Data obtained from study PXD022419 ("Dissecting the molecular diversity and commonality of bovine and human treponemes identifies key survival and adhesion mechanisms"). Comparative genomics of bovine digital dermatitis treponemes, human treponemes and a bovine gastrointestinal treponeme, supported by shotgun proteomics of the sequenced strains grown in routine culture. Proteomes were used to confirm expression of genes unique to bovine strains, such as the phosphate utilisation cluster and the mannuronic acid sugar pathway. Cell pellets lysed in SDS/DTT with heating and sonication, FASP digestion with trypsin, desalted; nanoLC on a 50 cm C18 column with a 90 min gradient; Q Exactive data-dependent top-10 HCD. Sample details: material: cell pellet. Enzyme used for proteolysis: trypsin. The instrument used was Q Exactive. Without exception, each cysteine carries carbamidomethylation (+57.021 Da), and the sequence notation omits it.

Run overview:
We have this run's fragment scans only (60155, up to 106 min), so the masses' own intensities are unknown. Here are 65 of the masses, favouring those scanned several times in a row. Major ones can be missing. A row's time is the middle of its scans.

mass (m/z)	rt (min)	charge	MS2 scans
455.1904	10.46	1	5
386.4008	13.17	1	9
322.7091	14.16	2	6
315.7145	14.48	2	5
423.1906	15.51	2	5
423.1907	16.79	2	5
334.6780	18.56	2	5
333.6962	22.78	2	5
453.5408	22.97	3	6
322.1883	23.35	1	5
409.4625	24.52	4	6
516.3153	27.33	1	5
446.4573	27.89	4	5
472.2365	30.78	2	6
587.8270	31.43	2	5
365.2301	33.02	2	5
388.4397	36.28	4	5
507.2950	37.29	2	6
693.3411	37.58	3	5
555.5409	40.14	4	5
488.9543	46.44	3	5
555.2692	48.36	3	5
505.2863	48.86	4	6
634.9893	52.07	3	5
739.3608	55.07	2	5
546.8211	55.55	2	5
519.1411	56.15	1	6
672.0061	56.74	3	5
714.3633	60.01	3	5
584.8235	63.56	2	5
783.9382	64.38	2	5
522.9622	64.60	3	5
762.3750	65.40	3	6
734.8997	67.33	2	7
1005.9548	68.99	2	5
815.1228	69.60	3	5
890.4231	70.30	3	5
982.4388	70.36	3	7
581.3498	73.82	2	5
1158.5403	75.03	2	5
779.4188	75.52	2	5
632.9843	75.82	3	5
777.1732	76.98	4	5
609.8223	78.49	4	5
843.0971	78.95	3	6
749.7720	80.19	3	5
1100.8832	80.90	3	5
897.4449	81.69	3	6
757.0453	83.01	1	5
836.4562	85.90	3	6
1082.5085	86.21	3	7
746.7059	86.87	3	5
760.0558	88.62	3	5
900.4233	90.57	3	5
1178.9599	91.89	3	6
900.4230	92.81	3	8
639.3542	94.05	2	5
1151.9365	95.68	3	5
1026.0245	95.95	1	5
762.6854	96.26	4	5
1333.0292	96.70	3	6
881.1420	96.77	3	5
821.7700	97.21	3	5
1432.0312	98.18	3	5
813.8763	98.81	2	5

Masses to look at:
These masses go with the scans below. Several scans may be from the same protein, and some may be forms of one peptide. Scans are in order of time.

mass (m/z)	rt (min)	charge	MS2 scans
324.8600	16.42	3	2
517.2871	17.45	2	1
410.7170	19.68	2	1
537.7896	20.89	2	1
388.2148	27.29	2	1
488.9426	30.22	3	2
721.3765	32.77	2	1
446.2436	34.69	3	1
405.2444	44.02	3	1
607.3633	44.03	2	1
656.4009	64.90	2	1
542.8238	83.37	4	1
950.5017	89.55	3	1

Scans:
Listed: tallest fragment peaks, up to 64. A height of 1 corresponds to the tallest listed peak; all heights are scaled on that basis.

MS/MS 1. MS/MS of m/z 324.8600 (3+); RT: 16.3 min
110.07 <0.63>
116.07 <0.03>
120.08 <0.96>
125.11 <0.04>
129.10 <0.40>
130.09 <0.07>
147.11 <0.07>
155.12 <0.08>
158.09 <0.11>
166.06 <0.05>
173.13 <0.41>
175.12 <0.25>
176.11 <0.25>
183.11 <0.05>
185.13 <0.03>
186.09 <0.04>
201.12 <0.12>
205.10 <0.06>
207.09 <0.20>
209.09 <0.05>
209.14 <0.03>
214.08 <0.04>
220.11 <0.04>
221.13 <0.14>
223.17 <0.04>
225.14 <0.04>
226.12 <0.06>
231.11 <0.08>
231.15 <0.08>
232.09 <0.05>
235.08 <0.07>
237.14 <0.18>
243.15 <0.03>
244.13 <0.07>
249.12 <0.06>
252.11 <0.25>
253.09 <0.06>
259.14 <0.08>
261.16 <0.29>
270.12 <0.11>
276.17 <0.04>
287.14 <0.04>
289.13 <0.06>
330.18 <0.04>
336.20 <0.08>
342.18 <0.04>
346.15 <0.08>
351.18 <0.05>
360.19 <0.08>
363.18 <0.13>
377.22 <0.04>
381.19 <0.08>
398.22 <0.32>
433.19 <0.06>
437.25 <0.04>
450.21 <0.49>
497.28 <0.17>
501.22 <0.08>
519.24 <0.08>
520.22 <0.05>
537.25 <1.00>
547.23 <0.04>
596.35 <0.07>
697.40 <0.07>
Explained peaks: 147.11 is y1; 261.16 is y2; 398.22 is y3; 497.28 is y4; 596.35 is y5; 697.40 is y6; 276.17 is b2; 377.22 is b3; 129.10 is y1-H2O; 130.09 is y1-NH3; 243.15 is y2-H2O; 244.13 is y2-NH3; 381.19 is y3-NH3; 259.14 is b2-NH3; 360.19 is b3-NH3; 336.20 is internal VVH; 351.18 is internal VHN; 437.25 is internal TVVH; 110.07 is imm. H; 120.08 is imm. F
Proposed peptide: KFTVVHNK
Est. probability: 0.99
Protein: Nitroreductase family protein (FUT82_07245, A0A0B7GP72, Treponema phagedenis)

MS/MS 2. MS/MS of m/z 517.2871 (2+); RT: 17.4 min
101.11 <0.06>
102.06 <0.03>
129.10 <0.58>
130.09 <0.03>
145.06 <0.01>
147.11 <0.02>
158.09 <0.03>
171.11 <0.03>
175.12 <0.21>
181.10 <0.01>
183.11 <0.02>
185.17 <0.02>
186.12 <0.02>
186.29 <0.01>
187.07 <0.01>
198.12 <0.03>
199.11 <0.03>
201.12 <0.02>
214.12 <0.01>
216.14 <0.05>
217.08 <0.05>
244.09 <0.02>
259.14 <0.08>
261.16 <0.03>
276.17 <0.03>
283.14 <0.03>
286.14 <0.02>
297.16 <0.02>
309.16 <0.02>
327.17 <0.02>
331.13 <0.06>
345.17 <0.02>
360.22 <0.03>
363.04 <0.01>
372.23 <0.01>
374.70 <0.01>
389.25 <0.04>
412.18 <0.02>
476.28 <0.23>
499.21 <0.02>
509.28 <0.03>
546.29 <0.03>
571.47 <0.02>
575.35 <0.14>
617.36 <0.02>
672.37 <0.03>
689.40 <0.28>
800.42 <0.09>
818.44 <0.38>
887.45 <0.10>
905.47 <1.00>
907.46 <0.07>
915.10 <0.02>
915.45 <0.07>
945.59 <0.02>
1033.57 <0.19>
Explained peaks: 175.12 is y1; 276.17 is y2; 389.25 is y3; 476.28 is y4; 575.35 is y5; 689.40 is y6; 818.44 is y7; 905.47 is y8; 216.14 is b2; 345.17 is b3; 158.09 is y1-NH3; 259.14 is y2-NH3; 372.23 is y3-NH3; 672.37 is y6-NH3; 887.45 is y8-H2O; 198.12 is b2-H2O; 199.11 is b2-NH3; 327.17 is b3-H2O; 101.11 is a1; 1033.57 is p; 183.11 is internal SI-H2O; 186.12 is internal NV-CO; 201.12 is internal SI; 214.12 is internal NV; 217.08 is internal SE; 244.09 is internal EN; 331.13 is internal SEN; 102.06 is imm. E
Proposed peptide: KSENVSITR
Est. probability: 0.99
Protein: ATP-dependent Clp protease ATP-binding subunit ClpX (clpX, A0A0B7GR45, Treponema phagedenis)

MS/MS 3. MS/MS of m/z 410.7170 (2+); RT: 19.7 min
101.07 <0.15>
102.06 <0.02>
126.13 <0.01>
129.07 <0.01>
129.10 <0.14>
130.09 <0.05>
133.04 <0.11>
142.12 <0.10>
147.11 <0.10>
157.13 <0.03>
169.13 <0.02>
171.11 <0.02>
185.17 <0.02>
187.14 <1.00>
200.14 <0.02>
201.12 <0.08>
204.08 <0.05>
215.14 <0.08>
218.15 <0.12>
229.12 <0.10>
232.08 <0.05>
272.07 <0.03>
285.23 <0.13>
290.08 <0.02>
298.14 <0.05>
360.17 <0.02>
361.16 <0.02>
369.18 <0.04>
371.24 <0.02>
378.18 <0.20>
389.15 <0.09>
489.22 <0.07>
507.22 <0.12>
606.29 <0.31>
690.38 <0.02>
Explained peaks: 147.11 is y1; 218.15 is y2; 378.18 is y3; 507.22 is y4; 606.29 is y5; 215.14 is b2; 129.10 is y1-H2O; 130.09 is y1-NH3; 200.14 is y2-H2O; 201.12 is y2-NH3; 360.17 is y3-H2O; 361.16 is y3-NH3; 489.22 is y4-H2O; 187.14 is a2; 204.08 is internal CA-CO; 229.12 is internal VE; 232.08 is internal CA; 272.07 is internal EC-H2O; 290.08 is internal EC; 389.15 is internal VEC; 102.06 is imm. E; 133.04 is imm. C(cam)
Proposed peptide: TIVECAK
Est. probability: 0.99
Protein: Nitroreductase family protein (FUT82_07245, A0A0B7GP72, Treponema phagedenis)

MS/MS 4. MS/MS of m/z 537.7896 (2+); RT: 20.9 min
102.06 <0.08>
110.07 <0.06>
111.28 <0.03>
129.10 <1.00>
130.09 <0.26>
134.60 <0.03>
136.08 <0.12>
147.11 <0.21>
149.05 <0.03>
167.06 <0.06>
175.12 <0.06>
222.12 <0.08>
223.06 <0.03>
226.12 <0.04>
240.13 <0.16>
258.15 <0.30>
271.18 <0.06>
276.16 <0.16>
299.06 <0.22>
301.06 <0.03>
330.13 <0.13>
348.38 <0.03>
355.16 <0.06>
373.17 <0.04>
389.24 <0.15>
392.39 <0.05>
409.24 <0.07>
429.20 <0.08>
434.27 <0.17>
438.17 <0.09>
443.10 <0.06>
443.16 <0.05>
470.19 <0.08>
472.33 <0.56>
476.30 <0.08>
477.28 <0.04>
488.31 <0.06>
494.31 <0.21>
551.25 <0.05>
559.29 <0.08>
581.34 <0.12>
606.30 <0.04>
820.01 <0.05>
Explained peaks: 147.11 is y1; 276.16 is y2; 389.24 is y3; 488.31 is y4; 258.15 is b2; 373.17 is b3; 129.10 is y1-H2O; 130.09 is y1-NH3; 240.13 is b2-H2O; 355.16 is b3-H2O; 470.19 is b4-H2O; 102.06 is a1; 330.13 is internal DDV; 429.20 is internal DDVV
Proposed peptide: EKDDVVIEK
Est. probability: 0.99
Protein: ATP-dependent Clp protease ATP-binding subunit ClpX (clpX, A0A0B7GR45, Treponema phagedenis)

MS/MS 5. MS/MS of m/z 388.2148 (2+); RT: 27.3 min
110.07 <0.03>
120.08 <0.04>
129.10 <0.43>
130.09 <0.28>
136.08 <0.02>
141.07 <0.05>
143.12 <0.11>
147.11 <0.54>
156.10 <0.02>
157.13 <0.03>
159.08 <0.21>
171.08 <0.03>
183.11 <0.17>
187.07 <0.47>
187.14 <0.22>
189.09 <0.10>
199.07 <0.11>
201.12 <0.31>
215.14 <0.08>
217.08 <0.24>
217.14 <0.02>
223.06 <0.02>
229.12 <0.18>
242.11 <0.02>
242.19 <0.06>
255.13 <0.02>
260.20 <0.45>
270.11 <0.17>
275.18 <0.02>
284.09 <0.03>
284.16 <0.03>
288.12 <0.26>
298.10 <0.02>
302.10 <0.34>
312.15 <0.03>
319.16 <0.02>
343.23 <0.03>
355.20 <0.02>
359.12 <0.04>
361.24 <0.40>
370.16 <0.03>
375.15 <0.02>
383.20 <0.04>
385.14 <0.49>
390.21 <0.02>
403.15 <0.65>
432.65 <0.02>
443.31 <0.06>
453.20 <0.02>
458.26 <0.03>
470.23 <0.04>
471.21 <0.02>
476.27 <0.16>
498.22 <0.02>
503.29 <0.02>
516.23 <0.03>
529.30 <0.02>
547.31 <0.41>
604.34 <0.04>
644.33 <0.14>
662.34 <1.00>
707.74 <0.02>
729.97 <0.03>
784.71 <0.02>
Explained peaks: 147.11 is y1; 260.20 is y2; 361.24 is y3; 476.27 is y4; 547.31 is y5; 662.34 is y6; 229.12 is b2; 516.23 is b5; 129.10 is y1-H2O; 130.09 is y1-NH3; 242.19 is y2-H2O; 343.23 is y3-H2O; 458.26 is y4-H2O; 529.30 is y5-H2O; 644.33 is y6-H2O; 498.22 is b5-H2O; 201.12 is a2; 159.08 is internal DA-CO; 187.07 is internal DA; 187.14 is internal TL-CO; 189.09 is internal DT-CO; 199.07 is internal DT-H2O; 215.14 is internal TL; 217.08 is internal DT; 270.11 is internal ADT-H2O; 288.12 is internal ADT; 302.10 is internal DAD; 403.15 is internal DADT
Proposed peptide: IDADTLK
Est. probability: 0.99
Protein: Nitroreductase family protein (FUT82_07245, A0A0B7GP72, Treponema phagedenis)

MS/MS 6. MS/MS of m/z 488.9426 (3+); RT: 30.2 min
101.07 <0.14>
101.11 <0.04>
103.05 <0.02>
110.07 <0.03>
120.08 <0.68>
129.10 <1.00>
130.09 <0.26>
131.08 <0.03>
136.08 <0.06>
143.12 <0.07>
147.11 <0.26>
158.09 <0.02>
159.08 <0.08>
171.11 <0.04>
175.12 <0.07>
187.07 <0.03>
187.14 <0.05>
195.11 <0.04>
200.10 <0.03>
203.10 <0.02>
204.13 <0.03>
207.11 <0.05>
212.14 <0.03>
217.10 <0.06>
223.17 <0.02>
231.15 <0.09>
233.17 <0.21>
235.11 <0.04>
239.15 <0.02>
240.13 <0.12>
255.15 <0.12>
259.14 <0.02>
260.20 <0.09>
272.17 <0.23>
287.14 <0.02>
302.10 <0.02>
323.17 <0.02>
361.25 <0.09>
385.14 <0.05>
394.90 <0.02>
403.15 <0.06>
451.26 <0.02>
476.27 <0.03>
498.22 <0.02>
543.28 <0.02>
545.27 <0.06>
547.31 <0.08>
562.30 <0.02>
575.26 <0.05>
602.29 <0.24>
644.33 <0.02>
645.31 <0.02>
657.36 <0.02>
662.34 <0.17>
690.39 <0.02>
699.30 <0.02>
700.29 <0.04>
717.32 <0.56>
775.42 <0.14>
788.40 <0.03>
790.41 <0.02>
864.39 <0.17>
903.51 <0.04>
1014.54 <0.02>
Compared with scan 5, this peptide measures about 689.39 Da heavier. Shared peaks include that scan's y1, y2, y3, y4, y5 and y6.
Explained peaks: 147.11 is y1; 260.20 is y2; 361.25 is y3; 476.27 is y4; 547.31 is y5; 662.34 is y6; 775.42 is y7; 903.51 is y8; 562.30 is b5; 690.39 is b6; 129.10 is y1-H2O; 130.09 is y1-NH3; 644.33 is y6-H2O; 645.31 is y6-NH3; 1014.54 is y9-NH3; 259.14 is b2-NH3; 545.27 is b5-NH3; 101.11 is a1; 287.14 is internal SAQ; 302.10 is internal DAD; 403.15 is internal DADT; 101.07 is imm. Q; 120.08 is imm. F
Proposed peptide: KFSAQKIDADTLK
Est. probability: 0.99
Protein: Nitroreductase family protein (FUT82_07245, A0A0B7GP72, Treponema phagedenis)

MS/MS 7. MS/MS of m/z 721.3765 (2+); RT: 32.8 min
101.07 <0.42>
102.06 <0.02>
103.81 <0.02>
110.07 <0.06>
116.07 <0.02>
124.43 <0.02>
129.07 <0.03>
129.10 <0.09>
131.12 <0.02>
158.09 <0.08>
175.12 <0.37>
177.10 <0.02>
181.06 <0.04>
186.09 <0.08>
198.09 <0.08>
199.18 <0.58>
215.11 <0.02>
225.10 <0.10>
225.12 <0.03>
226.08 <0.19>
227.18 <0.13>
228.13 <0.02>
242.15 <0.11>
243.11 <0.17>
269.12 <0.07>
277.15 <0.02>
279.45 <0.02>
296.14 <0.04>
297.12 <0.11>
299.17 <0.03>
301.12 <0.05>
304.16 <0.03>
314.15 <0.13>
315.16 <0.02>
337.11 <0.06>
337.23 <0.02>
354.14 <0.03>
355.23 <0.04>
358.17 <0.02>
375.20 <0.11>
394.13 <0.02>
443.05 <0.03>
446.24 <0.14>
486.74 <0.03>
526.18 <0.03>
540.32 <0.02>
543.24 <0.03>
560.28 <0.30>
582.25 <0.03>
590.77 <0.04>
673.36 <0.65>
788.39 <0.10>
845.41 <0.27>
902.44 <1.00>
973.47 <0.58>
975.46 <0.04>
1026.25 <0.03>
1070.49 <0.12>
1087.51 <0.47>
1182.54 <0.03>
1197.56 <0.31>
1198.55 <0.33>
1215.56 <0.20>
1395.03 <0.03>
Explained peaks: 175.12 is y1; 304.16 is y2; 375.20 is y3; 446.24 is y4; 560.28 is y5; 673.36 is y6; 788.39 is y7; 845.41 is y8; 902.44 is y9; 973.47 is y10; 1087.51 is y11; 227.18 is b2; 355.23 is b3; 540.32 is b5; 158.09 is y1-NH3; 358.17 is y3-NH3; 1070.49 is y11-NH3; 1197.56 is y12-H2O; 1198.55 is y12-NH3; 337.23 is b3-H2O; 199.18 is a2; 129.07 is internal AG; 186.09 is internal NA; 215.11 is internal QN-CO; 228.13 is internal IN; 242.15 is internal IQ; 243.11 is internal QN; 299.17 is internal INA; 301.12 is internal AGGD; 314.15 is internal QNA; 102.06 is imm. E
Proposed peptide: LIQNAGGDINAAER
Est. probability: 0.99
Protein: ATP-dependent Clp protease ATP-binding subunit ClpX (clpX, A0A0B7GR45, Treponema phagedenis)

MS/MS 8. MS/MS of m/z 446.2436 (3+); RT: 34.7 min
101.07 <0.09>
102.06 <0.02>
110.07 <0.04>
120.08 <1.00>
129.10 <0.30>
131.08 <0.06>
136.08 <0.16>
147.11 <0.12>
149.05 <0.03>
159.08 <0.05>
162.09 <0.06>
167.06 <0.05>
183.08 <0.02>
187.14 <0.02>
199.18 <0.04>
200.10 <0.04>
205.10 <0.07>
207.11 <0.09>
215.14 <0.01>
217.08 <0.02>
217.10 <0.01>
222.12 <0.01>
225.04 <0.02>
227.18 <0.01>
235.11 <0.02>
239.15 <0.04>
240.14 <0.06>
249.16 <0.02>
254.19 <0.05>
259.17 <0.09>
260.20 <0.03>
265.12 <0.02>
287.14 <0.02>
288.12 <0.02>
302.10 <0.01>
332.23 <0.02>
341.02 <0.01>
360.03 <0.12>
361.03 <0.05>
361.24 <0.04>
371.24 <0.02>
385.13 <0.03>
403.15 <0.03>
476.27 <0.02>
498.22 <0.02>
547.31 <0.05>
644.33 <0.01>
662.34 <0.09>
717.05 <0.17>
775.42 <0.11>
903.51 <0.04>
Compared with scan 6, this peptide measures about 128.10 Da lighter. Recurring here: that scan's y1, y2, y3, y4, y5, y6, y7 and y8.
Explained peaks: 147.11 is y1; 260.20 is y2; 361.24 is y3; 476.27 is y4; 547.31 is y5; 662.34 is y6; 775.42 is y7; 903.51 is y8; 235.11 is b2; 129.10 is y1-H2O; 644.33 is y6-H2O; 217.10 is b2-H2O; 207.11 is a2; 131.08 is internal SA-CO; 159.08 is internal SA; 187.14 is internal TL-CO; 200.10 is internal AQ; 215.14 is internal TL; 217.08 is internal DT; 287.14 is internal SAQ; 288.12 is internal ADT; 302.10 is internal DAD; 403.15 is internal DADT; 101.07 is imm. Q; 120.08 is imm. F
Proposed peptide: FSAQKIDADTLK
Est. probability: 0.99
Protein: Nitroreductase family protein (FUT82_07245, A0A0B7GP72, Treponema phagedenis)

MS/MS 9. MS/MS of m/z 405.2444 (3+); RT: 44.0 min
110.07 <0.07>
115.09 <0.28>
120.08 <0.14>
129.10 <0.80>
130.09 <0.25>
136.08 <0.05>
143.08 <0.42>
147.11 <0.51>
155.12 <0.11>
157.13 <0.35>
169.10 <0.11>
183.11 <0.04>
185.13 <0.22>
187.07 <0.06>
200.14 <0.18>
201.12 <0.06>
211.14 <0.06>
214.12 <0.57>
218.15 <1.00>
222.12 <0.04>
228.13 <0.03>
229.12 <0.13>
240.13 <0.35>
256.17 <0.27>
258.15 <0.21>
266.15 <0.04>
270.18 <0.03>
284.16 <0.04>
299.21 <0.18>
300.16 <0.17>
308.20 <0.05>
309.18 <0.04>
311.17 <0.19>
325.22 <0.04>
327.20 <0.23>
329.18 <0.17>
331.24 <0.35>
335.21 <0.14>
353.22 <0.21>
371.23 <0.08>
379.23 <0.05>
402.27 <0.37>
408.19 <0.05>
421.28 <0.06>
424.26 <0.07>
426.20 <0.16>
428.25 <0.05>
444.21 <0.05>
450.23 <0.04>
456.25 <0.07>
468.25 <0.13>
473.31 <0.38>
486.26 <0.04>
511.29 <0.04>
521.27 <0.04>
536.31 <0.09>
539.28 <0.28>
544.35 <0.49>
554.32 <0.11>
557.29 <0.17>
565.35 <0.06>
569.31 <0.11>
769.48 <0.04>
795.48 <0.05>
Explained peaks: 147.11 is y1; 218.15 is y2; 331.24 is y3; 402.27 is y4; 473.31 is y5; 544.35 is y6; 258.15 is b2; 371.23 is b3; 486.26 is b4; 557.29 is b5; 129.10 is y1-H2O; 130.09 is y1-NH3; 200.14 is y2-H2O; 201.12 is y2-NH3; 240.13 is b2-H2O; 353.22 is b3-H2O; 468.25 is b4-H2O; 539.28 is b5-H2O; 115.09 is internal AA-CO; 143.08 is internal AA; 157.13 is internal AL-CO; 185.13 is internal AL; 187.07 is internal DA; 214.12 is internal AAA; 229.12 is internal ID; 256.17 is internal ALA; 300.16 is internal IDA; 327.20 is internal ALAA; 428.25 is internal KIDA
Proposed peptide: EKIDALAAAIAK
Est. probability: 0.99
Protein: Nitroreductase family protein (FUT82_07245, A0A0B7GP72, Treponema phagedenis)

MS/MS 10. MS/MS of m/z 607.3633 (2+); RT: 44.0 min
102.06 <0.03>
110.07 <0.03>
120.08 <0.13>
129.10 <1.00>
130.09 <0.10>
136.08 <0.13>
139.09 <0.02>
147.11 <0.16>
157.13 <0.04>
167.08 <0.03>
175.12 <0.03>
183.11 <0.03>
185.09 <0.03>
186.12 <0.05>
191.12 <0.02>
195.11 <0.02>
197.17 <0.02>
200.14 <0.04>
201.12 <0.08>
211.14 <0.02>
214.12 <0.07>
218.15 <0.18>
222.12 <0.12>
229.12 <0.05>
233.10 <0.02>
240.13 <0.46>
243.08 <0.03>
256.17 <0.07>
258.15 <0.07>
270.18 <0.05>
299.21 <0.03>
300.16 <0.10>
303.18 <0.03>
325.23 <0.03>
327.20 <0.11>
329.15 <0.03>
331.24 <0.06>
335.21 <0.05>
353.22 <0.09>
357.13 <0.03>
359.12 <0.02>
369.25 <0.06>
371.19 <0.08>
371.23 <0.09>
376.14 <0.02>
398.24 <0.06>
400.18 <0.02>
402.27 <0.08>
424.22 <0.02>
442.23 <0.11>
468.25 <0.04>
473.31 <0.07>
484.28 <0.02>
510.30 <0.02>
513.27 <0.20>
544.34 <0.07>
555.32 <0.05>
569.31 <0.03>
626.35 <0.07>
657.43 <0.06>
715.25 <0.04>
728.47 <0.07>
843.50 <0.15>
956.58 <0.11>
The same neutral mass as scan 9, in a different charge state and at about the same time. Shared peaks include scan 9's b2, b3, y1, y2, y3, y4, y5 and y6.
Explained peaks: 147.11 is y1; 218.15 is y2; 331.24 is y3; 402.27 is y4; 473.31 is y5; 544.34 is y6; 657.43 is y7; 728.47 is y8; 843.50 is y9; 956.58 is y10; 258.15 is b2; 371.23 is b3; 129.10 is y1-H2O; 130.09 is y1-NH3; 200.14 is y2-H2O; 201.12 is y2-NH3; 240.13 is b2-H2O; 353.22 is b3-H2O; 468.25 is b4-H2O; 102.06 is a1; 214.12 is internal AAA; 256.17 is internal ALA; 300.16 is internal IDA; 327.20 is internal ALAA
Proposed peptide: EKIDALAAAIAK
Est. probability: 0.99
Protein: Nitroreductase family protein (FUT82_07245, A0A0B7GP72, Treponema phagedenis)

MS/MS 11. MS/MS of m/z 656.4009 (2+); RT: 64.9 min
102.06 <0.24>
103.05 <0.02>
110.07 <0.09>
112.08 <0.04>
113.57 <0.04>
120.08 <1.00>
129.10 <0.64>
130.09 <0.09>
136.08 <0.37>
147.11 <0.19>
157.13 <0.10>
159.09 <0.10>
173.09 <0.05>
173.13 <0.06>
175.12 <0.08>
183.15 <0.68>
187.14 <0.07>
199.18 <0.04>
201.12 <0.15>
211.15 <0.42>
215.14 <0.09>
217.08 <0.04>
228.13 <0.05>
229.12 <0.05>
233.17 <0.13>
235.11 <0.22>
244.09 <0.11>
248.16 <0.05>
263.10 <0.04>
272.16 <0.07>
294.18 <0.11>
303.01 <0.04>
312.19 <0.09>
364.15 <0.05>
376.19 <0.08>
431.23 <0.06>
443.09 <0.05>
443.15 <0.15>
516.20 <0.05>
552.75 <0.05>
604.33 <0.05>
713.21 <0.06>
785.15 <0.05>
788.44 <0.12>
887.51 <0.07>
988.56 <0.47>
Explained peaks: 147.11 is y1; 248.16 is y2; 604.33 is y5; 788.44 is y7; 887.51 is y8; 988.56 is y9; 211.15 is b2; 129.10 is y1-H2O; 130.09 is y1-NH3; 183.15 is a2; 272.16 is internal TVA; 294.18 is internal PIT-H2O; 312.19 is internal PIT; 102.06 is imm. E
Proposed peptide: LPITVALNELTK
Est. probability: 0.99
Protein: ATP-dependent Clp protease ATP-binding subunit ClpX (clpX, A0A0B7GR45, Treponema phagedenis)

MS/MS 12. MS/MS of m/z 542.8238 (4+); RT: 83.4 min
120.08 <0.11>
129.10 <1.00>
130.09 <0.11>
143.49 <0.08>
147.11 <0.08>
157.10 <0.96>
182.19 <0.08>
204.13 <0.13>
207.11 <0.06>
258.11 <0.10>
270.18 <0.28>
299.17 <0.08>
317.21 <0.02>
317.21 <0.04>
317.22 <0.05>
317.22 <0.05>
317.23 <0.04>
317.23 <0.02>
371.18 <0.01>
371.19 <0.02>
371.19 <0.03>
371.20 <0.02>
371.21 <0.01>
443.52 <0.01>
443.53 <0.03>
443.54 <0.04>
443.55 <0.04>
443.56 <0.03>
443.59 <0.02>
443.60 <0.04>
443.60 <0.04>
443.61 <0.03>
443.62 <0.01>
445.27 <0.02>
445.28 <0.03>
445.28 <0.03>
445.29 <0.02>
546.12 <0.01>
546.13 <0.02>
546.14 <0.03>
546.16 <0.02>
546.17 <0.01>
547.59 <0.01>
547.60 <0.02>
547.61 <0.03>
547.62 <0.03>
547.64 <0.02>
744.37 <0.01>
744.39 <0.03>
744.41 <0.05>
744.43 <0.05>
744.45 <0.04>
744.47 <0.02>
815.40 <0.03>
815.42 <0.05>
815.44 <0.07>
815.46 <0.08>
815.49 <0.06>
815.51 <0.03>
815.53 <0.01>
Explained peaks: no assignments
Proposed peptide: no confident match

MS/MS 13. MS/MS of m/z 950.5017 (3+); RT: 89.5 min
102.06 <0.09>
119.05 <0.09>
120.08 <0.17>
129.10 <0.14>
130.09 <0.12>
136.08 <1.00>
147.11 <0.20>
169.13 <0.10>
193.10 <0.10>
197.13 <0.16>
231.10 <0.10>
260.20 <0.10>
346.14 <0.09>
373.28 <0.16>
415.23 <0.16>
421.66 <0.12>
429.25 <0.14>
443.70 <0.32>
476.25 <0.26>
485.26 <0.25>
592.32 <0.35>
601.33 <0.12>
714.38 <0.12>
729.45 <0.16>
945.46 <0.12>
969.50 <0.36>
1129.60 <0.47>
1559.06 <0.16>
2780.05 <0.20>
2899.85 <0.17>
Explained peaks: 147.11 is y1; 260.20 is y2; 373.28 is y3; 729.45 is y6; 1129.60 is y10; 197.13 is b2; 415.23 is b4; 714.38 is b7; 129.10 is y1-H2O; 130.09 is y1-NH3; 969.50 is b10-H2O; 169.13 is a2; 231.10 is internal TE; 429.25 is internal PFAI; 102.06 is imm. E; 120.08 is imm. F; 136.08 is imm. Y
Proposed peptide: VPFAIADATTLTEAGYVGEDVENILLK
Est. probability: 0.90
Protein: ATP-dependent Clp protease ATP-binding subunit ClpX (clpX, A0A0B7GR45, Treponema phagedenis)

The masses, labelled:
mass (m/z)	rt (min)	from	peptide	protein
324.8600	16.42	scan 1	KFTVVHNK	Nitroreductase family protein (A0A0B7GP72)
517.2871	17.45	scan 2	KSENVSITR	clpX
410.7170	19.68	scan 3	TIVECAK	Nitroreductase family protein (A0A0B7GP72)
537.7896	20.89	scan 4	EKDDVVIEK	clpX
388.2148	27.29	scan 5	IDADTLK	Nitroreductase family protein (A0A0B7GP72)
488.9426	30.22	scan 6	KFSAQKIDADTLK	Nitroreductase family protein (A0A0B7GP72)
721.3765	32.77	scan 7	LIQNAGGDINAAER	clpX
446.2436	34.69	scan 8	FSAQKIDADTLK	Nitroreductase family protein (A0A0B7GP72)
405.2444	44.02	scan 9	EKIDALAAAIAK	Nitroreductase family protein (A0A0B7GP72)
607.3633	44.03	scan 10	EKIDALAAAIAK	Nitroreductase family protein (A0A0B7GP72)
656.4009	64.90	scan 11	LPITVALNELTK	clpX
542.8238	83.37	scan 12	unassigned	-
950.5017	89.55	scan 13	VPFAIADATTLTEAGYVGEDVENILLK	clpX

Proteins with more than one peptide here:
- Scans 1, 3, 5, 6, 8, 9 and 10: 6 peptides of Nitroreductase family protein (FUT82_07245, A0A0B7GP72, Treponema phagedenis). These scans cover residues 16-35 and 47-66 of its 171 residues.
- Scans 2, 4, 7, 11 and 13: 5 peptides of ATP-dependent Clp protease ATP-binding subunit ClpX (clpX, A0A0B7GR45, Treponema phagedenis). These scans cover residues 101-109, 135-175, 189-197 and 303-314 of its 414 residues.